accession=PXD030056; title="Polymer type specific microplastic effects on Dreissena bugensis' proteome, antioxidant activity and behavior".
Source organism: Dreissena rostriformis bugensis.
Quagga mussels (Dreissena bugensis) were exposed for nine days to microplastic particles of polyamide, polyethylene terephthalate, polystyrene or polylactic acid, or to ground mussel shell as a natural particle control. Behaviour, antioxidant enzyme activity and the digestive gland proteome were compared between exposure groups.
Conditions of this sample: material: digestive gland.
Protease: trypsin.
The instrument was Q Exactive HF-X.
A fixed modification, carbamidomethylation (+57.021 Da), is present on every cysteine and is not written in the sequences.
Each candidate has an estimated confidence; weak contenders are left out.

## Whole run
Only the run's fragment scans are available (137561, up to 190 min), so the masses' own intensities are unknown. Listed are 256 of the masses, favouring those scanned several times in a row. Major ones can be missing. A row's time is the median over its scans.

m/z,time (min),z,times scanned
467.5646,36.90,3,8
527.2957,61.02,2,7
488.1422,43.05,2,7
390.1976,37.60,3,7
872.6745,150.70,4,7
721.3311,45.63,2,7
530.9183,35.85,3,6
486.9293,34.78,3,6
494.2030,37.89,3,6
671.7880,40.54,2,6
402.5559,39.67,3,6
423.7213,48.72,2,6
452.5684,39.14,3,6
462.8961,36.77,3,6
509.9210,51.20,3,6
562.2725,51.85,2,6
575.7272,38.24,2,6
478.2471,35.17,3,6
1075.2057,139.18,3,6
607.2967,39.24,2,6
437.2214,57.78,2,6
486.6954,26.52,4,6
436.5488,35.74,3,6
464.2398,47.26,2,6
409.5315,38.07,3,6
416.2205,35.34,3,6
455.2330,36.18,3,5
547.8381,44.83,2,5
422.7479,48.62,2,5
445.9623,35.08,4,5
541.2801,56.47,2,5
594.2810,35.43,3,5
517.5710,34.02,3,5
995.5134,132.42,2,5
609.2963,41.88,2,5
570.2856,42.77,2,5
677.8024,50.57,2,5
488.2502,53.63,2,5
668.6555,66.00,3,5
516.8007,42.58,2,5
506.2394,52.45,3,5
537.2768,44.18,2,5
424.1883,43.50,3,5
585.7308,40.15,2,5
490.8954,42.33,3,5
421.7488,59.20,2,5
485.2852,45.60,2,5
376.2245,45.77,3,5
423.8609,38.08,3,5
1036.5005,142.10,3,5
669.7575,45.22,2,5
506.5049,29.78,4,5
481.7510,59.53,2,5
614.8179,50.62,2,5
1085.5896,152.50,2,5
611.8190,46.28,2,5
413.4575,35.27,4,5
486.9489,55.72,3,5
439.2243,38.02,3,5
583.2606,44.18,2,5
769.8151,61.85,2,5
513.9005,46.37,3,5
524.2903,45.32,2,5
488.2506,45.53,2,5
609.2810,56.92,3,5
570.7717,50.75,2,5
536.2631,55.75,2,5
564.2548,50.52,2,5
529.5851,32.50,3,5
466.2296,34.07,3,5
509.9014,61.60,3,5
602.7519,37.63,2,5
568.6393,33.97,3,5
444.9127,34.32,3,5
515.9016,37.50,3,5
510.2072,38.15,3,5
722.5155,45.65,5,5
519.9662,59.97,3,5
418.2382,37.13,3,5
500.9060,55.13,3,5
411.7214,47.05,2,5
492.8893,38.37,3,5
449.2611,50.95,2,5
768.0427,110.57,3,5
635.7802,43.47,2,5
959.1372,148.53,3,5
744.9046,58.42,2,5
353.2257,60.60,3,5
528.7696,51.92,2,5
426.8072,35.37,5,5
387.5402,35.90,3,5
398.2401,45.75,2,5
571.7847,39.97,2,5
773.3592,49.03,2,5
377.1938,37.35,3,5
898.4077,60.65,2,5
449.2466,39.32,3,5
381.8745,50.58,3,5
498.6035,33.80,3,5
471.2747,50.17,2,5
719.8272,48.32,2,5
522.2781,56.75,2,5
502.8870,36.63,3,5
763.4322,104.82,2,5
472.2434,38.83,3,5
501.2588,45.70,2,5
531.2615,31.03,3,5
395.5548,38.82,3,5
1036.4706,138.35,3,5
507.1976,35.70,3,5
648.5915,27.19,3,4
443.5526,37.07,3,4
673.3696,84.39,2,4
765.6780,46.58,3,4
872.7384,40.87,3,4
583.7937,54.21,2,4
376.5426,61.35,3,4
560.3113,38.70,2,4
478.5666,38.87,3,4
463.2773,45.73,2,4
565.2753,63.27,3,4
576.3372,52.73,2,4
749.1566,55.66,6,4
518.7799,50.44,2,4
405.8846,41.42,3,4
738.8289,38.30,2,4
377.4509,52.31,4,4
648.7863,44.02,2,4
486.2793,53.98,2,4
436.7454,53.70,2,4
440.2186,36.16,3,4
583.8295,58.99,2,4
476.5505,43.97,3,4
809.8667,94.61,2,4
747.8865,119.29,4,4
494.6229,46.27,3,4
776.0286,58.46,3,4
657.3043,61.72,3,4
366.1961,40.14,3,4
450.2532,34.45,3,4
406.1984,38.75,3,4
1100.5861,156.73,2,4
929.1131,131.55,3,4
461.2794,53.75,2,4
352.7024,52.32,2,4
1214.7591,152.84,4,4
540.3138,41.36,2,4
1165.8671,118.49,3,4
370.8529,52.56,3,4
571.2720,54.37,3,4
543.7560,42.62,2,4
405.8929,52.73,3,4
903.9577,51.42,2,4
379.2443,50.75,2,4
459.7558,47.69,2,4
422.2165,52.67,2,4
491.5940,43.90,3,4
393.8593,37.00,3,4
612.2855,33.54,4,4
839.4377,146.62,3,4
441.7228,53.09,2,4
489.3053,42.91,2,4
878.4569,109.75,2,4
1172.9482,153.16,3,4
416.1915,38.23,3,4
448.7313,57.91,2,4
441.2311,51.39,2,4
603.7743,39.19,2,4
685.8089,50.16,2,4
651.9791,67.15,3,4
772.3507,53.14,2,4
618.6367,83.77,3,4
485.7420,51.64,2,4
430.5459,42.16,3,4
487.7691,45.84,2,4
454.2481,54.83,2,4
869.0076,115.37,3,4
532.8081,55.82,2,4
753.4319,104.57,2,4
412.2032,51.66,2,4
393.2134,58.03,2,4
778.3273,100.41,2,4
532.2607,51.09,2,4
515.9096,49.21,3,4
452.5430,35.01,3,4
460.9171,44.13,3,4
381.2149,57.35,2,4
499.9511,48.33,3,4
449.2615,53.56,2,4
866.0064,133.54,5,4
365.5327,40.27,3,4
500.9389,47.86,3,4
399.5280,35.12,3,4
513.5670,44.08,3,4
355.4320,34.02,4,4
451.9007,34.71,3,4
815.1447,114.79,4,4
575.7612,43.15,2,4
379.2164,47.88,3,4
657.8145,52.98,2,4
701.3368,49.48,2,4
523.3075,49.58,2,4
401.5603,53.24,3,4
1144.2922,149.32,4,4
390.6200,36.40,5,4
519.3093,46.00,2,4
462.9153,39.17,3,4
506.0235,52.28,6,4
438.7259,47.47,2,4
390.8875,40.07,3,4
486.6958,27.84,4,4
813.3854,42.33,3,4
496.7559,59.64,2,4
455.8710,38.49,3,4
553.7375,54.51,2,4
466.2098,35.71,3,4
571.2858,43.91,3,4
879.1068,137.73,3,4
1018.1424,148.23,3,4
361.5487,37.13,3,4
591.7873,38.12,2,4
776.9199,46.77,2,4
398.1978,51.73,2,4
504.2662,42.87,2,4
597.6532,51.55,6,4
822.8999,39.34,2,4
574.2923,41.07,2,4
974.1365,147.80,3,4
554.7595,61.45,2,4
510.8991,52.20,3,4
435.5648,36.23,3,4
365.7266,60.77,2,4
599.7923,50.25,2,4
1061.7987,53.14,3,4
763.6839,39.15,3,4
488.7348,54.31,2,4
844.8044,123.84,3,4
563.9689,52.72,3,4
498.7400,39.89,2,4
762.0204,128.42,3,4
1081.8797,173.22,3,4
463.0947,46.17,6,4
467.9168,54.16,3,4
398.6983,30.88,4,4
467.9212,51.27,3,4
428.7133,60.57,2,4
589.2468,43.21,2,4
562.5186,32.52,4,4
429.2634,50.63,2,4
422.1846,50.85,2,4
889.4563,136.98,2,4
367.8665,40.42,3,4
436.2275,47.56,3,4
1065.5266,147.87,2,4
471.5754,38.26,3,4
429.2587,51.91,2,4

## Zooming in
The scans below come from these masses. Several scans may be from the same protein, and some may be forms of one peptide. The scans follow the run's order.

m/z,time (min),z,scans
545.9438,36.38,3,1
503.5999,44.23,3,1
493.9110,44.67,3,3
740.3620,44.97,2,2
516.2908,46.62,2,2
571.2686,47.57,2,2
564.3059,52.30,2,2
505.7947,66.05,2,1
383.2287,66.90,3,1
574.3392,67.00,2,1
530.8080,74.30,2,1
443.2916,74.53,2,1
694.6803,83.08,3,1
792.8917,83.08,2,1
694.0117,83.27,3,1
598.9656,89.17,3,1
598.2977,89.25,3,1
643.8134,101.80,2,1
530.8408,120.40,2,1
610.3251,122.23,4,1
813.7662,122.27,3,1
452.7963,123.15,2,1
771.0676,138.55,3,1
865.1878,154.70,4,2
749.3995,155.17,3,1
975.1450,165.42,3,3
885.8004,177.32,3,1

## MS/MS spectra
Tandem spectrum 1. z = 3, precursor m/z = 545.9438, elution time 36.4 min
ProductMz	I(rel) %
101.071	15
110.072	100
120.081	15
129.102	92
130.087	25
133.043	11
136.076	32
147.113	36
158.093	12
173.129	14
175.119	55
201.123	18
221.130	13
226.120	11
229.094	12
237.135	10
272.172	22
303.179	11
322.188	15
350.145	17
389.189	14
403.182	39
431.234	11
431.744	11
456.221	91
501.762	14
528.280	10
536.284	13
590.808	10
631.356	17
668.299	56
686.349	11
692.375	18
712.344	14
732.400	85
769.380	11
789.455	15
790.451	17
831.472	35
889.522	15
Putative peptide: RSPDPDHVTNTQLR
Probability correct: 90%
From: Maestro heat-like repeat-containing protein family member 1 (DPMN_177843, A0A9D4IM11, Dreissena polymorpha)
Interpreted peaks: {"101.071": "immonium Q", "110.072": "immonium H", "158.093": "y1-17", "173.129": "int(VT-28)", "175.119": "y1", "201.123": "int(VT)", "237.135": "int(HV)", "350.145": "int(PDH)", "403.182": "b7^2", "456.221": "b4", "590.808": "y10^2", "631.356": "y5", "668.299": "b6", "732.400": "y6", "831.472": "y7"}

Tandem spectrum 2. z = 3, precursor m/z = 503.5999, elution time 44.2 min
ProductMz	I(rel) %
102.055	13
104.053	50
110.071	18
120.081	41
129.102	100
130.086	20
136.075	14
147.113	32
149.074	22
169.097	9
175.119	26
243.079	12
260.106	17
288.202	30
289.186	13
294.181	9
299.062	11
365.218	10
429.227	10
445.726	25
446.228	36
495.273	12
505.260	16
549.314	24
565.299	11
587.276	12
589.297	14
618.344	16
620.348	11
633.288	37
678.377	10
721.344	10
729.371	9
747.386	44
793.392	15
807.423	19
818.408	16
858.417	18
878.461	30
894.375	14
Putative peptide: HLINAAAPAMEDKK
Probability correct: 90%
From: Maestro heat-like repeat-containing protein family member 1 (DPMN_177843, A0A9D4IM11, Dreissena polymorpha)
Interpreted peaks: {"102.055": "immonium E", "104.053": "immonium M", "110.071": "immonium H", "129.102": "y1-18", "130.086": "y1-17", "147.113": "y1", "549.314": "b5", "620.348": "b6", "633.288": "y5-17", "721.344": "y6", "818.408": "y7"}

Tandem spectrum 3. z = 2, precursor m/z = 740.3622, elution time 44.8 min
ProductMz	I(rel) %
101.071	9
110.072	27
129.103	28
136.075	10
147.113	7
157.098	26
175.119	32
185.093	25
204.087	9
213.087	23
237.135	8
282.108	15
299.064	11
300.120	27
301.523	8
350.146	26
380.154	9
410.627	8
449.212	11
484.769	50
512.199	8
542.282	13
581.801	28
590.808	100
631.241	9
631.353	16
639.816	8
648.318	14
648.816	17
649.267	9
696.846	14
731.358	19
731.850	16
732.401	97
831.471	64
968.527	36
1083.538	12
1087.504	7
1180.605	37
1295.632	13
Relative to scan 1, the neutral mass is about 156.10 Da lighter. The peaks in common include that scan's y1, y5, y6, y7 and y10^2. Moved by the same mass: scan 1's b4 to 300.120 (b3 here), b6 to 512.199 (b5 here).
Putative peptide: SPDPDHVTNTQLR
Probability correct: 99%
From: Maestro heat-like repeat-containing protein family member 1 (DPMN_177843, A0A9D4IM11, Dreissena polymorpha)
Interpreted peaks: {"101.071": "immonium Q", "110.072": "immonium H", "157.098": "a2", "175.119": "y1", "185.093": "b2", "213.087": "int(PD)", "237.135": "int(HV)", "282.108": "b3-18", "300.120": "b3", "350.146": "int(PDH)", "449.212": "int(PDHV)", "484.769": "y8^2", "512.199": "b5", "542.282": "y9^2", "581.801": "y10-18^2", "590.808": "y10^2", "631.353": "y5", "648.318": "y11^2", "648.816": "y11^2 isotope", "696.846": "y12^2", "731.358": "precursor-18^2", "731.850": "precursor-17^2", "732.401": "y6", "831.471": "y7", "968.527": "y8", "1180.605": "y10", "1295.632": "y11"}

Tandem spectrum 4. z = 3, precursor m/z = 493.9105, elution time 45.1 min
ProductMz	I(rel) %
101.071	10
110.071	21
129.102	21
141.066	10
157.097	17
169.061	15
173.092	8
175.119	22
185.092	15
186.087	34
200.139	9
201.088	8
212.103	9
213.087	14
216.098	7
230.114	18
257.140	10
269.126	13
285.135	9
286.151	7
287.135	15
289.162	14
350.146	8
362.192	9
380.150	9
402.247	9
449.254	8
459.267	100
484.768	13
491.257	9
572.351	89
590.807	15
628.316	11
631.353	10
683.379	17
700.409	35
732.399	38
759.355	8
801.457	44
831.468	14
Same neutral mass as scan 3, in a different charge state and at about the same time. Recurring here: scan 3's b2, y1, y5, y6, y7, y8^2 and y10^2.
Putative peptide: SPDPDHVTNTQLR
Probability correct: 99%
From: Maestro heat-like repeat-containing protein family member 1 (DPMN_177843, A0A9D4IM11, Dreissena polymorpha)
Interpreted peaks: {"101.071": "immonium Q", "110.071": "immonium H", "157.097": "a2", "175.119": "y1", "185.092": "b2", "350.146": "int(PDH)", "484.768": "y8^2", "590.807": "y10^2", "631.353": "y5", "732.399": "y6", "831.468": "y7"}

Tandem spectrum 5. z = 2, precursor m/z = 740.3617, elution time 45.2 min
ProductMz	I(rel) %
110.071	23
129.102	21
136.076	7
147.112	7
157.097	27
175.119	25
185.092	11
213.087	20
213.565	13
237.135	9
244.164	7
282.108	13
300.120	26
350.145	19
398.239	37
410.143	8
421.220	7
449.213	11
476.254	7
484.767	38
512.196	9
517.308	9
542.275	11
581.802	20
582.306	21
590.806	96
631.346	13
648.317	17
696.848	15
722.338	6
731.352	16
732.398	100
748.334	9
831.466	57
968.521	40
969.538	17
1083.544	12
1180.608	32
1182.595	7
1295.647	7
The same neutral mass as scan 4, in a different charge state and at about the same time. Recurring here: scan 4's b2, y1, y5, y6, y7, y8^2 and y10^2.
Putative peptide: SPDPDHVTNTQLR
Probability correct: 99%
From: Maestro heat-like repeat-containing protein family member 1 (DPMN_177843, A0A9D4IM11, Dreissena polymorpha)
Interpreted peaks: {"110.071": "immonium H", "157.097": "a2", "175.119": "y1", "185.092": "b2", "213.087": "int(PD)", "237.135": "int(HV)", "282.108": "b3-18", "300.120": "b3", "350.145": "int(PDH)", "449.213": "int(PDHV)", "476.254": "y8-17^2", "484.767": "y8^2", "512.196": "b5", "517.308": "y4", "542.275": "y9^2", "581.802": "y10-18^2", "582.306": "y10-18^2 isotope", "590.806": "y10^2", "631.346": "y5", "648.317": "y11^2", "696.848": "y12^2", "731.352": "precursor-18^2", "732.398": "y6", "748.334": "b7", "831.466": "y7", "968.521": "y8", "1083.544": "y9", "1180.608": "y10", "1295.647": "y11"}

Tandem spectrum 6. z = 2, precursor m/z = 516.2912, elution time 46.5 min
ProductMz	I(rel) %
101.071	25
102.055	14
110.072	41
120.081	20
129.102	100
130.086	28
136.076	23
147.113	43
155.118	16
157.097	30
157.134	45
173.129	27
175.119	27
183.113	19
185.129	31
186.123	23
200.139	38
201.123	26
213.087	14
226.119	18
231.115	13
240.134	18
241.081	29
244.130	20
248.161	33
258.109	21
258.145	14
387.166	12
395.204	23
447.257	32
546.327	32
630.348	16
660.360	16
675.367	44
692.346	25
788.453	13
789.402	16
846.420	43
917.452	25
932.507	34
Putative peptide: VGSLEVAQTK
Probability correct: 99%
From: Pyruvate dehydrogenase phosphatase regulatory subunit, mitochondrial (DPMN_179760, A0A9D4EHQ1, Dreissena polymorpha)
Interpreted peaks: {"101.071": "immonium Q", "102.055": "immonium E", "129.102": "a2", "130.086": "y1-17", "147.113": "y1", "157.097": "b2", "226.119": "b3-18", "240.134": "int(GSL-18)", "244.130": "b3", "248.161": "y2", "258.145": "int(GSL)", "447.257": "y4", "546.327": "y5", "675.367": "y6", "788.453": "y7", "932.507": "y9"}

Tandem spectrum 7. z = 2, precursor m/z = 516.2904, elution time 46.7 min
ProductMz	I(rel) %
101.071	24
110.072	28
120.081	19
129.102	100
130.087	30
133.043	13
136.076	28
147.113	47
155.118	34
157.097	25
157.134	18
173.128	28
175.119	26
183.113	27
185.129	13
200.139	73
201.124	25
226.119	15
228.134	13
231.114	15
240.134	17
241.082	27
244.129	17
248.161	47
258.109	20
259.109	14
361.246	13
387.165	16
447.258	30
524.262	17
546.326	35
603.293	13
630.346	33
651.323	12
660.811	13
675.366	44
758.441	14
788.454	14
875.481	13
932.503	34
The same precursor as scan 6 and at about the same time. Recurring here: scan 6's b3, y1, y2, y4, y5, y6, y7 and y9.
Putative peptide: VGSLEVAQTK
Probability correct: 99%
From: Pyruvate dehydrogenase phosphatase regulatory subunit, mitochondrial (DPMN_179760, A0A9D4EHQ1, Dreissena polymorpha)
Interpreted peaks: {"101.071": "immonium Q", "129.102": "a2", "130.087": "y1-17", "147.113": "y1", "157.097": "b2", "173.128": "int(SL-28)", "183.113": "int(SL-18)", "201.124": "int(SL)", "226.119": "b3-18", "244.129": "b3", "248.161": "y2", "447.258": "y4", "546.326": "y5", "675.366": "y6", "788.454": "y7", "875.481": "y8", "932.503": "y9"}

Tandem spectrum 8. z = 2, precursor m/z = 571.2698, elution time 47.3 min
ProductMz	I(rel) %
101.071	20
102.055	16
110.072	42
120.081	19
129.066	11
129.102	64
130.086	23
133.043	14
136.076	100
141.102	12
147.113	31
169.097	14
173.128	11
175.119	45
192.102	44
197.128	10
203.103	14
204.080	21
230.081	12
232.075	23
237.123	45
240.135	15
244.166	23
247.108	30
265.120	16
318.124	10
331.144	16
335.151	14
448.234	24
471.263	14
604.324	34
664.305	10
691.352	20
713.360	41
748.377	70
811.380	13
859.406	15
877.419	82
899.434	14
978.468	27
Putative peptide: YTEGSGVICR
Probability correct: 99%
From: Maestro heat-like repeat-containing protein family member 1 (DPMN_177843, A0A9D4IM11, Dreissena polymorpha)
Interpreted peaks: {"102.055": "immonium E", "133.043": "immonium C(cam)", "136.076": "immonium Y", "175.119": "y1", "237.123": "a2", "247.108": "b2-18", "265.120": "b2", "318.124": "y2-17", "335.151": "y2", "448.234": "y3", "604.324": "y5", "691.352": "y6", "748.377": "y7", "859.406": "y8-18", "877.419": "y8", "978.468": "y9"}

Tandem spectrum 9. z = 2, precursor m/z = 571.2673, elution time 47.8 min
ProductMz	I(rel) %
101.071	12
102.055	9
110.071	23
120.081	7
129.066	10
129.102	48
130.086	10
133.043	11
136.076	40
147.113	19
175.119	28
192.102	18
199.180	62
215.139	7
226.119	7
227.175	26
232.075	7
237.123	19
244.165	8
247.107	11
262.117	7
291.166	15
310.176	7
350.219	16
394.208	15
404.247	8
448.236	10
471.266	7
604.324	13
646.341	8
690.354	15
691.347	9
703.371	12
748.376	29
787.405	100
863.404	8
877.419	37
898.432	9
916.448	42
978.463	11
The same precursor as scan 8 and at about the same time. Recurring here: that scan's y1, y3, y5, y7, y8 and y9.
Putative peptide: YTEGSGVICR
Probability correct: 99%
From: Maestro heat-like repeat-containing protein family member 1 (DPMN_177843, A0A9D4IM11, Dreissena polymorpha)
Interpreted peaks: {"102.055": "immonium E", "133.043": "immonium C(cam)", "136.076": "immonium Y", "175.119": "y1", "237.123": "a2", "247.107": "b2-18", "448.236": "y3", "604.324": "y5", "748.376": "y7", "877.419": "y8", "978.463": "y9"}

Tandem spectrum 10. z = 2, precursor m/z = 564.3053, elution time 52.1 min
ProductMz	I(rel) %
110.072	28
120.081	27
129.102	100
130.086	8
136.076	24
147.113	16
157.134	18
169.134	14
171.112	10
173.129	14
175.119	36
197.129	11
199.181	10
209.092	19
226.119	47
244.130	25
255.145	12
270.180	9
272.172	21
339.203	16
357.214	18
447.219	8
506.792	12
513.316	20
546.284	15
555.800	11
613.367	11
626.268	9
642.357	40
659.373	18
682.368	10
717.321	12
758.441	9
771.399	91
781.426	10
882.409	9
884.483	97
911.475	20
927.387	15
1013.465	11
Putative peptide: DKLEEQLPR
Probability correct: 99%
From: Maestro heat-like repeat-containing protein family member 1 (DPMN_177843, A0A9D4IM11, Dreissena polymorpha)
Interpreted peaks: {"175.119": "y1", "226.119": "b2-18", "244.130": "b2", "255.145": "y2-17", "272.172": "y2", "339.203": "b3-18", "357.214": "b3", "506.792": "y8^2", "513.316": "y4", "642.357": "y5", "771.399": "y6", "884.483": "y7"}

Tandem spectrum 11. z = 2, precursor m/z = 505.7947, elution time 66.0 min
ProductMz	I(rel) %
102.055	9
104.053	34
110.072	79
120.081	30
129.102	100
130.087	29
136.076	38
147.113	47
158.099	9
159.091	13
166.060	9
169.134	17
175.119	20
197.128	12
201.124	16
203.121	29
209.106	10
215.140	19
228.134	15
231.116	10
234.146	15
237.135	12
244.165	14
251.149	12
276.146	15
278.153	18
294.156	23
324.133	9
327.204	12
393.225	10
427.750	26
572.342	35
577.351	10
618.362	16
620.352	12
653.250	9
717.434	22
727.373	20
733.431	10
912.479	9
Putative peptide: GVHVLNLMK
Probability correct: 99%
From: Maestro heat-like repeat-containing protein family member 1 (DPMN_177843, A0A9D4IM11, Dreissena polymorpha)
Interpreted peaks: {"104.053": "immonium M", "110.072": "immonium H", "129.102": "a2", "130.087": "y1-17", "147.113": "y1", "228.134": "int(LN)", "237.135": "int(VH)", "276.146": "b3-18", "278.153": "y2", "294.156": "b3", "327.204": "int(VLN)", "393.225": "b4", "427.750": "y7^2", "618.362": "y5", "620.352": "b6", "717.434": "y6", "733.431": "b7"}

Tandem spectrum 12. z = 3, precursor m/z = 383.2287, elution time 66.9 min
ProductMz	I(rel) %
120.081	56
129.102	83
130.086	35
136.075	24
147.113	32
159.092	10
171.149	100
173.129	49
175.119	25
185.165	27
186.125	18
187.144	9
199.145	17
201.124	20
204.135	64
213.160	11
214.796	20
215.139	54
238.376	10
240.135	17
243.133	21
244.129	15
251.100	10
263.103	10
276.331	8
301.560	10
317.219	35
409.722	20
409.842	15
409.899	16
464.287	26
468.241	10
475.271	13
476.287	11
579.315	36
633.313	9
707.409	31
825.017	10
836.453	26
Putative peptide: VVLEKDFIGK
Probability correct: 99%
From: Pyruvate dehydrogenase phosphatase regulatory subunit, mitochondrial (DPMN_179760, A0A9D4EHQ1, Dreissena polymorpha)
Interpreted peaks: {"120.081": "immonium F", "129.102": "y1-18", "130.086": "y1-17", "147.113": "y1", "171.149": "a2", "185.165": "int(VL-28)", "186.125": "y2-18", "199.145": "b2", "204.135": "y2", "213.160": "int(VL)", "215.139": "int(LE-28)", "243.133": "int(LE)", "244.129": "int(KD)", "263.103": "int(DF)", "317.219": "y3", "409.722": "y7-18^2", "464.287": "y4", "475.271": "y8^2", "579.315": "y5", "707.409": "y6", "836.453": "y7"}

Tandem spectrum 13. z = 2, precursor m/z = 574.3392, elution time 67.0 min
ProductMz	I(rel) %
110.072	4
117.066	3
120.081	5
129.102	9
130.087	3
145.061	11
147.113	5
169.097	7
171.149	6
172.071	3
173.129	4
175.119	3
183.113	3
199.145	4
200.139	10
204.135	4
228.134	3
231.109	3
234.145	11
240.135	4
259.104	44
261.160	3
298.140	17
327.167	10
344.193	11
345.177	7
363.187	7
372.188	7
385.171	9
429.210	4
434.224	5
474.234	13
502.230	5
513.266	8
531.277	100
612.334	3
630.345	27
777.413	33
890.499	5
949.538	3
Same neutral mass as scan 12, in a different charge state and at about the same time. Recurring here: scan 12's b2, y1 and y2.
Putative peptide: VVLEKDFIGK
Probability correct: 90%
From: Pyruvate dehydrogenase phosphatase regulatory subunit, mitochondrial (DPMN_179760, A0A9D4EHQ1, Dreissena polymorpha)
Interpreted peaks: {"120.081": "immonium F", "129.102": "y1-18", "130.087": "y1-17", "147.113": "y1", "171.149": "a2", "199.145": "b2", "204.135": "y2", "949.538": "y8"}

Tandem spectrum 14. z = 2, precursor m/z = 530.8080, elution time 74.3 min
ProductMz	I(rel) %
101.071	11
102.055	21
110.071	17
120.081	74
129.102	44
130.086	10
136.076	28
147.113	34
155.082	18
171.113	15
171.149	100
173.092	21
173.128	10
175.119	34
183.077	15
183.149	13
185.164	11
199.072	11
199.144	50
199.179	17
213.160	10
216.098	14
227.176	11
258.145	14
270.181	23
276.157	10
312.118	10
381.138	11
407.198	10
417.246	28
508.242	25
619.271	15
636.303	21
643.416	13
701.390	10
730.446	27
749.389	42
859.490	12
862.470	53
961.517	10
Putative peptide: VVILQTMEK
Probability correct: 99%
From: Maestro heat-like repeat-containing protein family member 1 (DPMN_177843, A0A9D4IM11, Dreissena polymorpha)
Interpreted peaks: {"101.071": "immonium Q", "102.055": "immonium E", "129.102": "y1-18", "130.086": "y1-17", "147.113": "y1", "171.149": "a2", "185.164": "int(VI-28)", "199.144": "b2", "199.179": "int(IL-28)", "213.160": "int(VI)", "227.176": "int(IL)", "258.145": "y2-18", "276.157": "y2", "407.198": "y3", "508.242": "y4", "619.271": "y5-17", "636.303": "y5", "749.389": "y6", "862.470": "y7"}

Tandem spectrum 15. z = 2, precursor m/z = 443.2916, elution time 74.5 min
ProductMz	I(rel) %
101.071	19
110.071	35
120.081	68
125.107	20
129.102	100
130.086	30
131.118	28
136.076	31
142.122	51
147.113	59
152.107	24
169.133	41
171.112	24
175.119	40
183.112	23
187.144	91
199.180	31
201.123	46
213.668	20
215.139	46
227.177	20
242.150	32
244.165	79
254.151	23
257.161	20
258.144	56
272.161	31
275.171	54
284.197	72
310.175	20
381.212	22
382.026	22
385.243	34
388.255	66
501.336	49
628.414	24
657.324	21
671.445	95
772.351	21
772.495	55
Putative peptide: LTGILLQK
Probability correct: 98%
From: Maestro heat-like repeat-containing protein family member 1 (DPMN_177843, A0A9D4IM11, Dreissena polymorpha)
Interpreted peaks: {"101.071": "immonium Q", "129.102": "y1-18", "130.086": "y1-17", "147.113": "y1", "171.112": "int(GI)", "187.144": "a2", "199.180": "int(IL-28)", "215.139": "b2", "227.177": "int(IL)", "242.150": "int(LQ)", "244.165": "a3", "254.151": "b3-18", "257.161": "y2-18", "258.144": "y2-17", "272.161": "b3", "275.171": "y2", "284.197": "int(GIL)", "385.243": "b4", "388.255": "y3", "501.336": "y4", "671.445": "y6", "772.495": "y7"}

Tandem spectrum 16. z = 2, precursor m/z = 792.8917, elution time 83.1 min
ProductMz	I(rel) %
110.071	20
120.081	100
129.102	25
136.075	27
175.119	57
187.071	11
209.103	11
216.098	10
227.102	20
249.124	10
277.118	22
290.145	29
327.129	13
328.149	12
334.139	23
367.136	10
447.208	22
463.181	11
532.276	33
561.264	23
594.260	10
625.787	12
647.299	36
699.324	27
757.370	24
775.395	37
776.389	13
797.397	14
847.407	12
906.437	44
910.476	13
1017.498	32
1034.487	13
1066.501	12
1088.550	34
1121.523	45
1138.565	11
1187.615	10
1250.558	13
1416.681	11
Putative peptide: AHDKPTFLPMPETT
Probability correct: 65%
From: Pyruvate dehydrogenase phosphatase regulatory subunit, mitochondrial (DPMN_179760, A0A9D4EHQ1, Dreissena polymorpha), if the peptide is right
Interpreted peaks: {"110.071": "immonium H", "120.081": "immonium F", "209.103": "b2", "328.149": "int(PET)", "447.208": "y4", "757.370": "y13^2", "797.397": "b7", "910.476": "b8", "1138.565": "b10"}

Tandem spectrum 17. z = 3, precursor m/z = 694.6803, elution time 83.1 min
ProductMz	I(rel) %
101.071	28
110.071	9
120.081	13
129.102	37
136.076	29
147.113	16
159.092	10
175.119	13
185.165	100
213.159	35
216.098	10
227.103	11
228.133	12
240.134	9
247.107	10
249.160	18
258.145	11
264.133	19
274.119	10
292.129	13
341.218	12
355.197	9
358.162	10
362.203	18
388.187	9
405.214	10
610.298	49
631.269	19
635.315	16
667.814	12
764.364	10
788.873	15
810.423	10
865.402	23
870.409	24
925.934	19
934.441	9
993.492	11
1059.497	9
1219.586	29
Putative peptide: LVQYLEDPEKTESWSQK picked at isotope +2
Probability correct: 99%
From: Maestro heat-like repeat-containing protein family member 1 (DPMN_177843, A0A9D4IM11, Dreissena polymorpha)
Interpreted peaks: {"101.071": "immonium Q", "129.102": "y1-18", "136.076": "immonium Y", "147.113": "y1", "159.092": "immonium W", "185.165": "a2", "213.159": "b2", "216.098": "int(SQ)", "227.103": "int(PE)", "228.133": "int(VQ)", "258.145": "y2-17", "264.133": "int(QY-28)", "274.119": "int(SW)", "292.129": "int(QY)", "341.218": "b3", "355.197": "int(PEK)", "358.162": "int(LED)", "362.203": "y3", "405.214": "int(QYL)", "610.298": "y10^2", "635.315": "y5", "667.814": "y11^2", "764.364": "y6", "788.873": "y13^2", "865.402": "y7", "870.409": "y14^2", "925.934": "y15-17^2", "934.441": "y15^2", "993.492": "y8", "1219.586": "y10"}

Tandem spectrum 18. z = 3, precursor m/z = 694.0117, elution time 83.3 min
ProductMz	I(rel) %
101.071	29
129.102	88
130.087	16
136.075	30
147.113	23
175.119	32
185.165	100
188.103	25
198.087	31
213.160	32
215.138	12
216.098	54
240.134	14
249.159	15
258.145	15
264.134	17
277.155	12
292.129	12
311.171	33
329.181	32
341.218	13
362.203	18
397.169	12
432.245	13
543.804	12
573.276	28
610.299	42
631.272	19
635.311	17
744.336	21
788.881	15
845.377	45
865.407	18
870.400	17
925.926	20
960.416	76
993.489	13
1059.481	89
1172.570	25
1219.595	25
Putative peptide: LVQYLEDPEKTESWSQK
Probability correct: 99%
From: Maestro heat-like repeat-containing protein family member 1 (DPMN_177843, A0A9D4IM11, Dreissena polymorpha)
Interpreted peaks: {"101.071": "immonium Q", "129.102": "y1-18", "130.087": "y1-17", "136.075": "immonium Y", "147.113": "y1", "185.165": "a2", "213.160": "b2", "258.145": "y2-17", "341.218": "b3", "362.203": "y3", "610.299": "y10^2", "635.311": "y5", "788.881": "y13^2", "865.407": "y7", "870.400": "y14^2", "925.926": "y15-17^2", "993.489": "y8", "1219.595": "y10"}

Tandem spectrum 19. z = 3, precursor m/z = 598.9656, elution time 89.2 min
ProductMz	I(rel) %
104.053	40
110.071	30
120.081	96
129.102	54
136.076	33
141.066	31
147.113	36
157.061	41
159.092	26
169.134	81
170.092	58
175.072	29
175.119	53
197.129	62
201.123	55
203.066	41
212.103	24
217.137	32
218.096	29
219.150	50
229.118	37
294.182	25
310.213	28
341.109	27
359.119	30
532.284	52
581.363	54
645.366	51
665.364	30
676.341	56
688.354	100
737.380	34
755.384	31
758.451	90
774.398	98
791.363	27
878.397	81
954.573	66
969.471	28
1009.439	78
Putative peptide: NMPVIRDPDGNVYFR picked at isotope +2
Probability correct: 75%
From: Pyruvate dehydrogenase phosphatase regulatory subunit, mitochondrial (DPMN_179760, A0A9D4EHQ1, Dreissena polymorpha), if the peptide is right
Interpreted peaks: {"104.053": "immonium M", "120.081": "immonium F", "136.076": "immonium Y", "175.119": "y1", "218.096": "a2", "310.213": "int(PVI)", "676.341": "y11^2", "755.384": "y6", "774.398": "y13^2"}

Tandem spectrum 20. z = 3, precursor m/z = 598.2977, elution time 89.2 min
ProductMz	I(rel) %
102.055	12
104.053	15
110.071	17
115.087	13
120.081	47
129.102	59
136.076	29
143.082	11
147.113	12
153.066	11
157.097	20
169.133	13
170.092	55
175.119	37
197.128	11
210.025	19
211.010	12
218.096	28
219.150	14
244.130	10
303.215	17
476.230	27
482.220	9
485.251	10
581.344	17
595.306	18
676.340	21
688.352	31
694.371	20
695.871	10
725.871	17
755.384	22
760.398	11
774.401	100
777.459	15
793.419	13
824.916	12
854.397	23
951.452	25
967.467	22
Putative peptide: NMPVIRDPDGNVYFR
Probability correct: 99%
From: Pyruvate dehydrogenase phosphatase regulatory subunit, mitochondrial (DPMN_179760, A0A9D4EHQ1, Dreissena polymorpha)
Interpreted peaks: {"104.053": "immonium M", "120.081": "immonium F", "136.076": "immonium Y", "169.133": "int(PV-28)", "175.119": "y1", "197.128": "int(PV)", "218.096": "a2", "485.251": "y3", "581.344": "int(PVIRD)", "676.340": "y11^2", "694.371": "b6-17", "725.871": "y12^2", "755.384": "y6", "774.401": "y13^2", "967.467": "y8"}

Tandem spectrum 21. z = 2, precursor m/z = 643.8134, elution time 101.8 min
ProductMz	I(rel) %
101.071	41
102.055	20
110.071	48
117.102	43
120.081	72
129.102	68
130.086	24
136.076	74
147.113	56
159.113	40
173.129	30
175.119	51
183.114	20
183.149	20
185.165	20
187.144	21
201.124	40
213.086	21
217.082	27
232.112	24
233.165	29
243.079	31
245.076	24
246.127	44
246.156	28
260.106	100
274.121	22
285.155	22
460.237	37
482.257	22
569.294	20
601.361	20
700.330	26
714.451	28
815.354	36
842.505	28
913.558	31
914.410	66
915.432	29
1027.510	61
Putative peptide: VCIVDMSSFTK
Probability correct: 90%
From: Pyruvate dehydrogenase phosphatase regulatory subunit, mitochondrial (DPMN_179760, A0A9D4EHQ1, Dreissena polymorpha)
Interpreted peaks: {"120.081": "immonium F", "129.102": "y1-18", "130.086": "y1-17", "147.113": "y1", "232.112": "a2", "260.106": "b2", "285.155": "y5^2", "482.257": "y4", "569.294": "y5", "700.330": "y6", "815.354": "y7", "1027.510": "y9"}

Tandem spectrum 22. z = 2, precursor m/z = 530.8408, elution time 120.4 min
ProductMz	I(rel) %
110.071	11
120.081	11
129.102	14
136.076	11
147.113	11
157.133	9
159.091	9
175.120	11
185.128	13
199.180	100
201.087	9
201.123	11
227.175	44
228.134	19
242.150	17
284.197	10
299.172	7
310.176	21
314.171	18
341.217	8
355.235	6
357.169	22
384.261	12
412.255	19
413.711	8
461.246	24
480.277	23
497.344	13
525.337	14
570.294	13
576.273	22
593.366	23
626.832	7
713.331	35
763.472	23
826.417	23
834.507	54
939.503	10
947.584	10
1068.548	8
Putative peptide: ILAGILGLYK
Probability correct: 99%
From: Maestro heat-like repeat-containing protein family member 1 (DPMN_177843, A0A9D4IM11, Dreissena polymorpha)
Interpreted peaks: {"129.102": "y1-18", "136.076": "immonium Y", "147.113": "y1", "157.133": "int(LA-28)", "185.128": "int(LA)", "199.180": "a2", "227.175": "b2", "242.150": "int(LAG)", "284.197": "int(GIL)", "310.176": "y2", "341.217": "int(GILG)", "355.235": "b4", "480.277": "y4", "593.366": "y5", "763.472": "y7", "834.507": "y8", "947.584": "y9"}

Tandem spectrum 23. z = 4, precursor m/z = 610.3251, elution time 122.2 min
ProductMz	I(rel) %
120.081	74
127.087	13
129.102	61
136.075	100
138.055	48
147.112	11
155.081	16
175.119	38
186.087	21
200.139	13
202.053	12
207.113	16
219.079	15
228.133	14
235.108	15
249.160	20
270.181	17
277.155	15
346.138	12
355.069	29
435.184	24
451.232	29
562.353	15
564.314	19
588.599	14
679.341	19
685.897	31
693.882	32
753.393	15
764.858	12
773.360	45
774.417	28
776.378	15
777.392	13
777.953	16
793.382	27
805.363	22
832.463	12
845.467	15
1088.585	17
Putative peptide: FSEAIIDYIANIDKAPDTSVKK
Probability correct: 90%
From: Maestro heat-like repeat-containing protein family member 1 (DPMN_177843, A0A9D4IM11, Dreissena polymorpha)
Interpreted peaks: {"120.081": "immonium F", "129.102": "y1-18", "136.075": "immonium Y", "147.112": "y1", "207.113": "a2", "235.108": "b2", "346.138": "b3-18", "435.184": "b4", "562.353": "y5", "693.882": "y13^2", "776.378": "b7", "845.467": "y8", "1088.585": "y10"}

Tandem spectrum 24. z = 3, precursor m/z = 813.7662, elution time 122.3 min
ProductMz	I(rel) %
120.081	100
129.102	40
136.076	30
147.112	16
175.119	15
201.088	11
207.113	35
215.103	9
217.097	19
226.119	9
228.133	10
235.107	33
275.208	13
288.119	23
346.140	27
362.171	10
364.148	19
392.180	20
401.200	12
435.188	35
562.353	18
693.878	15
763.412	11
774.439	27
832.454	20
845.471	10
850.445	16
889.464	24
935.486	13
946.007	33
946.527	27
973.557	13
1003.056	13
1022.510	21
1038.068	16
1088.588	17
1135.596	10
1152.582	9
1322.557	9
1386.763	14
Putative peptide: FSEAIIDYIANIDKAPDTSVKK picked at isotope +1
Probability correct: 99%
From: Maestro heat-like repeat-containing protein family member 1 (DPMN_177843, A0A9D4IM11, Dreissena polymorpha)
Interpreted peaks: {"120.081": "immonium F", "129.102": "y1-18", "136.076": "immonium Y", "147.112": "y1", "201.088": "int(EA)", "207.113": "a2", "217.097": "b2-18", "228.133": "int(NI)", "235.107": "b2", "275.208": "y2", "288.119": "int(SEA)", "346.140": "b3-18", "364.148": "b3", "392.180": "int(IDY)", "401.200": "int(SEAI)", "435.188": "b4", "562.353": "y5", "693.878": "y13^2", "774.439": "y7", "845.471": "y8", "889.464": "y16^2", "946.007": "y17^2", "973.557": "y9", "1038.068": "y19^2", "1088.588": "y10", "1386.763": "y13"}

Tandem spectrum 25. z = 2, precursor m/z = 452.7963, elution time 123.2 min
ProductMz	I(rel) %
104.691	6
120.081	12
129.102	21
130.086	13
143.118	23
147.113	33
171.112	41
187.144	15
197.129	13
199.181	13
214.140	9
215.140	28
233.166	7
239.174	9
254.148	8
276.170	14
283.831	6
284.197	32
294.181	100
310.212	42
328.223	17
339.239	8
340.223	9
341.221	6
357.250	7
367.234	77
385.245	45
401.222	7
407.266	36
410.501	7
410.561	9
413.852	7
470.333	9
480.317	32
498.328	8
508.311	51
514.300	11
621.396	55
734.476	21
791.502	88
Putative peptide: IGILTIFK
Probability correct: 99%
From: Maestro heat-like repeat-containing protein family member 1 (DPMN_177843, A0A9D4IM11, Dreissena polymorpha)
Interpreted peaks: {"120.081": "immonium F", "129.102": "y1-18", "130.086": "y1-17", "143.118": "a2", "147.113": "y1", "171.112": "b2", "187.144": "int(LT-28)", "197.129": "int(LT-18)", "215.140": "int(LT)", "276.170": "y2-18", "284.197": "b3", "294.181": "y2", "310.212": "int(ILT-18)", "328.223": "int(ILT)", "385.245": "int(GILT)", "407.266": "y3", "470.333": "a5", "480.317": "b5-18", "498.328": "b5", "508.311": "y4", "621.396": "y5", "734.476": "y6", "791.502": "y7"}

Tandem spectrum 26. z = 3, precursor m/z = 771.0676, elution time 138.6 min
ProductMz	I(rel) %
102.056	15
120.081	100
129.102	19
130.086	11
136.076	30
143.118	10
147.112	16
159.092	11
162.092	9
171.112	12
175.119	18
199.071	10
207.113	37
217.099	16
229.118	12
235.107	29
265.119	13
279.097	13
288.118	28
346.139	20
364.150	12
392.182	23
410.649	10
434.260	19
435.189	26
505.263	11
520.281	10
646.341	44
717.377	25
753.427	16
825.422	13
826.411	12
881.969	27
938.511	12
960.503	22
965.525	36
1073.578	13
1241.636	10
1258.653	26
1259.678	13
Putative peptide: FSEAIIDYIANIDKAPDTSVK picked at isotope +1
Probability correct: 99%
From: Maestro heat-like repeat-containing protein family member 1 (DPMN_177843, A0A9D4IM11, Dreissena polymorpha)
Interpreted peaks: {"102.056": "immonium E", "120.081": "immonium F", "129.102": "y1-18", "130.086": "y1-17", "136.076": "immonium Y", "147.112": "y1", "207.113": "a2", "217.099": "b2-18", "229.118": "int(ID)", "235.107": "b2", "279.097": "int(DY)", "288.118": "int(SEA)", "346.139": "b3-18", "364.150": "b3", "392.182": "int(IDY)", "434.260": "y4", "435.189": "b4", "505.263": "int(IIDY)", "646.341": "y6", "717.377": "y7", "825.422": "y15^2", "881.969": "y16^2", "938.511": "y17^2", "960.503": "y9", "965.525": "y18-17^2", "1073.578": "y10", "1241.636": "y12-17", "1258.653": "y12"}

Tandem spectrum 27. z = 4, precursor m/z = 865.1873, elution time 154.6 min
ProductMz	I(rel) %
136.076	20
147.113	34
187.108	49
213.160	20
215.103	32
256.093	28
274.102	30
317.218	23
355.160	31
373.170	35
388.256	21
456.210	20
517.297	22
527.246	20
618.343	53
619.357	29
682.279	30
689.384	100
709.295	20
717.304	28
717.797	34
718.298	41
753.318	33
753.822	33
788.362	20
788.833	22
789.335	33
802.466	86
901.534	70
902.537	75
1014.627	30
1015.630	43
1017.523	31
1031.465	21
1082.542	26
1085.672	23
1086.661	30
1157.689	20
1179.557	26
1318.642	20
Putative peptide: DVTSMYSGINLIGPHAQQLLSDVTETSTLTHK picked at isotope +1
Probability correct: 30%
Competing matches: DVTSMYSGINLIGPHAQQ[Deamidated]LLSDVTETSTLTHK (10%); DVTSMYSGINLIGPHAQ[Deamidated]QLLSDVTETSTLTHK (10%)
From: Pyruvate dehydrogenase phosphatase regulatory subunit, mitochondrial (DPMN_179760, A0A9D4EHQ1, Dreissena polymorpha), if the peptide is right
Interpreted peaks, assuming the first: {"136.076": "immonium Y", "147.113": "y1", "187.108": "a2", "215.103": "b2", "1017.523": "y9", "1318.642": "y12"}

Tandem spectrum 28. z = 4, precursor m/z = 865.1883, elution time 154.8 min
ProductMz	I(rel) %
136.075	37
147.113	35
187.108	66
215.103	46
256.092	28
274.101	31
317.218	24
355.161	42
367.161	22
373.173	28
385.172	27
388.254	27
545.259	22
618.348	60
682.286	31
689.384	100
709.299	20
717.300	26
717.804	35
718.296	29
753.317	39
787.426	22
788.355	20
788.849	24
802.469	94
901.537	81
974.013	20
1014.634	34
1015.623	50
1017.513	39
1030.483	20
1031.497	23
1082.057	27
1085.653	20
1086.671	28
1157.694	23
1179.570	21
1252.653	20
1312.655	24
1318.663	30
Putative peptide: DVTSMYSGINLIGPHAQQLLSDVTETSTLTHK picked at isotope +1
Probability correct: 45%
Competing matches: DVTSMYSGIN[Deamidated]LIGPHAQQLLSDVTETSTLTHK (15%)
A deamidated peptide is hard to tell from a heavier isotope of the unmodified one.
From: Pyruvate dehydrogenase phosphatase regulatory subunit, mitochondrial (DPMN_179760, A0A9D4EHQ1, Dreissena polymorpha), if the peptide is right
Interpreted peaks, assuming the first: {"136.075": "immonium Y", "147.113": "y1", "187.108": "a2", "215.103": "b2", "385.172": "b4-18", "787.426": "y7", "1017.513": "y9", "1082.057": "y20^2", "1318.663": "y12"}

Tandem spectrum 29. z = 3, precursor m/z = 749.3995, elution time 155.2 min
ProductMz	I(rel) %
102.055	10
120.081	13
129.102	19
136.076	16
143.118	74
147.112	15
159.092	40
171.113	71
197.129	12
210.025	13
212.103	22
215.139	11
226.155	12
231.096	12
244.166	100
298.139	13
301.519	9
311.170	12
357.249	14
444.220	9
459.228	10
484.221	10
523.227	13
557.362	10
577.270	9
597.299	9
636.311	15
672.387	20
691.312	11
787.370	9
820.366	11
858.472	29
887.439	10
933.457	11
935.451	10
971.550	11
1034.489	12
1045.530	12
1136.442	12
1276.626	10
Putative peptide: GLAPNLHDNLTELWDTVIPK
Probability correct: 90%
From: Maestro heat-like repeat-containing protein family member 1 (DPMN_177843, A0A9D4IM11, Dreissena polymorpha)
Interpreted peaks: {"102.055": "immonium E", "129.102": "y1-18", "143.118": "a2", "147.112": "y1", "159.092": "immonium W", "171.113": "b2", "197.129": "int(LT-18)", "212.103": "int(PN)", "215.139": "int(LT)", "226.155": "y2-18", "231.096": "int(TE)", "244.166": "y2", "357.249": "y3", "557.362": "y5", "577.270": "int(PNLHD)", "672.387": "y6", "691.312": "int(PNLHDN)", "858.472": "y7", "887.439": "b16-17^2", "971.550": "y8", "1045.530": "b10"}

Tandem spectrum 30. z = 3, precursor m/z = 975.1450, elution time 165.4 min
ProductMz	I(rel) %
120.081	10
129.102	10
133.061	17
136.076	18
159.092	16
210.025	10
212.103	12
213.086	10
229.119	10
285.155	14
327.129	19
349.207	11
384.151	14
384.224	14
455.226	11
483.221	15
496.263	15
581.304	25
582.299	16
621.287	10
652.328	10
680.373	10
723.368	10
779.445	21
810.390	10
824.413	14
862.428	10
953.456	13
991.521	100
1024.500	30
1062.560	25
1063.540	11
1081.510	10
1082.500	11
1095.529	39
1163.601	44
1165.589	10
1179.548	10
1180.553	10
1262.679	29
Putative peptide: YTDLQGALWMPNDGVVTAPDVVST[Formyl]FAK
Probability correct: 20%
Competing matches: YTDLQGALWMPNDGVVTAPDVVS[Formyl]TFAK (15%)
Same sequence; the site is what is uncertain.
From: Pyruvate dehydrogenase phosphatase regulatory subunit, mitochondrial (DPMN_179760, A0A9D4EHQ1, Dreissena polymorpha), if the peptide is right
Interpreted peaks, assuming the first: {"120.081": "immonium F", "129.102": "y1-18", "136.076": "immonium Y", "159.092": "immonium W", "212.103": "int(PN)", "229.119": "int(DL)", "327.129": "int(PND)", "384.151": "int(PNDG)", "483.221": "int(PNDGV)", "496.263": "y9^2", "581.304": "y5", "582.299": "y11^2", "621.287": "b5", "680.373": "y6", "779.445": "y7", "824.413": "y16^2", "862.428": "b8", "991.521": "y9", "1062.560": "y10", "1163.601": "y11", "1179.548": "b10", "1180.553": "b10 isotope", "1262.679": "y12"}

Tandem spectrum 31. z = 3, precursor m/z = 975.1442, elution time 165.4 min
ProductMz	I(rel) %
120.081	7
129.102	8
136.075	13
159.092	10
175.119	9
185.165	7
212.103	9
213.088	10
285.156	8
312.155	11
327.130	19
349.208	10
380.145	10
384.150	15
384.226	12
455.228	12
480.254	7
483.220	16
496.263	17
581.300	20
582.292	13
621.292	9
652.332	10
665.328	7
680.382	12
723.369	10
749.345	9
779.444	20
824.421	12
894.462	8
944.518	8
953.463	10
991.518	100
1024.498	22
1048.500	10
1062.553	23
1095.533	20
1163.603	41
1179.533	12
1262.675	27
Putative peptide: YTDLQGALWMPNDGVVTAPDVVST[Formyl]FAK
Probability correct: 50%
Competing matches: YTDLQGALWMPNDGVVTAPDVVS[Formyl]TFAK (40%)
Same sequence; the site is what is uncertain.
From: Pyruvate dehydrogenase phosphatase regulatory subunit, mitochondrial (DPMN_179760, A0A9D4EHQ1, Dreissena polymorpha)
Interpreted peaks, assuming the first: {"120.081": "immonium F", "129.102": "y1-18", "136.075": "immonium Y", "159.092": "immonium W", "212.103": "int(PN)", "213.088": "int(PD)", "312.155": "int(PDV)", "327.130": "int(PND)", "380.145": "b3", "483.220": "int(PNDGV)", "496.263": "y9^2", "581.300": "y5", "582.292": "int(PNDGVV)", "621.292": "b5", "749.345": "b7", "779.444": "y7", "824.421": "y16^2", "894.462": "y8", "991.518": "y9", "1048.500": "b9", "1062.553": "y10", "1163.603": "y11", "1262.675": "y12"}

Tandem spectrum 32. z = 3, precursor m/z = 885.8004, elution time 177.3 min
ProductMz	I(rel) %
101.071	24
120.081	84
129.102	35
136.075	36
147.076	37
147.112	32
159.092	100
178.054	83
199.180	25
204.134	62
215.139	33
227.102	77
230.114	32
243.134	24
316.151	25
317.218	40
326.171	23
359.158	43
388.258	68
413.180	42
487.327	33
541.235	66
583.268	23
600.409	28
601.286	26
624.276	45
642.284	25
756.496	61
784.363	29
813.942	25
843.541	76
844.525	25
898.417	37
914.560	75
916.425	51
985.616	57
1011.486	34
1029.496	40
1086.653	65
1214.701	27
Putative peptide: ELTQETDVIPEWQTAASGVLVALGK
Probability correct: 99%
From: Maestro heat-like repeat-containing protein family member 1 (DPMN_177843, A0A9D4IM11, Dreissena polymorpha)
Interpreted peaks: {"101.071": "immonium Q", "129.102": "y1-18", "147.112": "y1", "159.092": "immonium W", "204.134": "y2", "215.139": "a2", "227.102": "int(PE)", "230.114": "int(TQ)", "243.134": "b2", "316.151": "int(TDV)", "317.218": "y3", "326.171": "b3-18", "359.158": "int(TQE)", "388.258": "y4", "413.180": "int(PEW)", "487.327": "y5", "583.268": "b5-18", "600.409": "y6", "601.286": "b5", "642.284": "int(PEWQT)", "756.496": "y8", "813.942": "y16^2", "843.541": "y9", "898.417": "b8-18", "914.560": "y10", "916.425": "b8", "985.616": "y11", "1011.486": "b9-18", "1029.496": "b9", "1086.653": "y12", "1214.701": "y13"}

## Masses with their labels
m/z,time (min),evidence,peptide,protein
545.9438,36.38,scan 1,RSPDPDHVTNTQLR,Maestro heat-like repeat-containing protein family member 1 (A0A9D4IM11)
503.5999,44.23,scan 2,HLINAAAPAMEDKK,Maestro heat-like repeat-containing protein family member 1 (A0A9D4IM11)
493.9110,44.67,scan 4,SPDPDHVTNTQLR,Maestro heat-like repeat-containing protein family member 1 (A0A9D4IM11)
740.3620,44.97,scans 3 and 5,SPDPDHVTNTQLR,Maestro heat-like repeat-containing protein family member 1 (A0A9D4IM11)
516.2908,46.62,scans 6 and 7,VGSLEVAQTK,"Pyruvate dehydrogenase phosphatase regulatory subunit, mitochondrial (A0A9D4EHQ1)"
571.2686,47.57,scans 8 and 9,YTEGSGVICR,Maestro heat-like repeat-containing protein family member 1 (A0A9D4IM11)
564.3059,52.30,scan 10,DKLEEQLPR,Maestro heat-like repeat-containing protein family member 1 (A0A9D4IM11)
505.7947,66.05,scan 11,GVHVLNLMK,Maestro heat-like repeat-containing protein family member 1 (A0A9D4IM11)
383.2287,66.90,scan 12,VVLEKDFIGK,"Pyruvate dehydrogenase phosphatase regulatory subunit, mitochondrial (A0A9D4EHQ1)"
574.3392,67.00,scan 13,VVLEKDFIGK,"Pyruvate dehydrogenase phosphatase regulatory subunit, mitochondrial (A0A9D4EHQ1)"
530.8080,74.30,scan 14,VVILQTMEK,Maestro heat-like repeat-containing protein family member 1 (A0A9D4IM11)
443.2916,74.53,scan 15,LTGILLQK,Maestro heat-like repeat-containing protein family member 1 (A0A9D4IM11)
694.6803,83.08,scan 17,LVQYLEDPEKTESWSQK picked at isotope +2,Maestro heat-like repeat-containing protein family member 1 (A0A9D4IM11)
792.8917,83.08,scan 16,AHDKPTFLPMPETT (uncertain),"Pyruvate dehydrogenase phosphatase regulatory subunit, mitochondrial (A0A9D4EHQ1), if the peptide is right"
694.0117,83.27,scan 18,LVQYLEDPEKTESWSQK,Maestro heat-like repeat-containing protein family member 1 (A0A9D4IM11)
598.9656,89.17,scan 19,NMPVIRDPDGNVYFR picked at isotope +2 (uncertain),"Pyruvate dehydrogenase phosphatase regulatory subunit, mitochondrial (A0A9D4EHQ1), if the peptide is right"
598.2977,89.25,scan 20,NMPVIRDPDGNVYFR,"Pyruvate dehydrogenase phosphatase regulatory subunit, mitochondrial (A0A9D4EHQ1)"
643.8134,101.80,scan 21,VCIVDMSSFTK,"Pyruvate dehydrogenase phosphatase regulatory subunit, mitochondrial (A0A9D4EHQ1)"
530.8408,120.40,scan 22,ILAGILGLYK,Maestro heat-like repeat-containing protein family member 1 (A0A9D4IM11)
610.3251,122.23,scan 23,FSEAIIDYIANIDKAPDTSVKK,Maestro heat-like repeat-containing protein family member 1 (A0A9D4IM11)
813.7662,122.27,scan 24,FSEAIIDYIANIDKAPDTSVKK picked at isotope +1,Maestro heat-like repeat-containing protein family member 1 (A0A9D4IM11)
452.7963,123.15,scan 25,IGILTIFK,Maestro heat-like repeat-containing protein family member 1 (A0A9D4IM11)
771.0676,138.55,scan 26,FSEAIIDYIANIDKAPDTSVK picked at isotope +1,Maestro heat-like repeat-containing protein family member 1 (A0A9D4IM11)
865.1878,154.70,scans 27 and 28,DVTSMYSGINLIGPHAQQLLSDVTETSTLTHK picked at isotope +1 (only a guess),"Pyruvate dehydrogenase phosphatase regulatory subunit, mitochondrial (A0A9D4EHQ1), if the peptide is right"
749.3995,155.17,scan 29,GLAPNLHDNLTELWDTVIPK,Maestro heat-like repeat-containing protein family member 1 (A0A9D4IM11)
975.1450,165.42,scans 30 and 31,YTDLQGALWMPNDGVVTAPDVVST[Formyl]FAK (site uncertain),"Pyruvate dehydrogenase phosphatase regulatory subunit, mitochondrial (A0A9D4EHQ1)"
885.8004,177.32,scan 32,ELTQETDVIPEWQTAASGVLVALGK,Maestro heat-like repeat-containing protein family member 1 (A0A9D4IM11)

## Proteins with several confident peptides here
- Scans 1, 2, 3, 4, 5, 8, 9, 10, 11, 14, 15, 17, 18, 22, 23, 24, 25, 26, 29 and 32: 15 peptides of Maestro heat-like repeat-containing protein family member 1 (DPMN_177843, A0A9D4IM11, Dreissena polymorpha). These scans cover residues 73-81, 105-129, 202-223, 267-285, 360-367, 377-398, 460-473, 507-516 and 567-612 of its 1670 residues.
- Scans 6, 7, 12, 13, 20, 21 and 31: 5 peptides of Pyruvate dehydrogenase phosphatase regulatory subunit, mitochondrial (DPMN_179760, A0A9D4EHQ1, Dreissena polymorpha). These scans cover residues 151-160, 197-223, 305-319, 556-566 and 776-785 of its 915 residues. Scans 16, 19, 27, 28 and 30 may belong here too.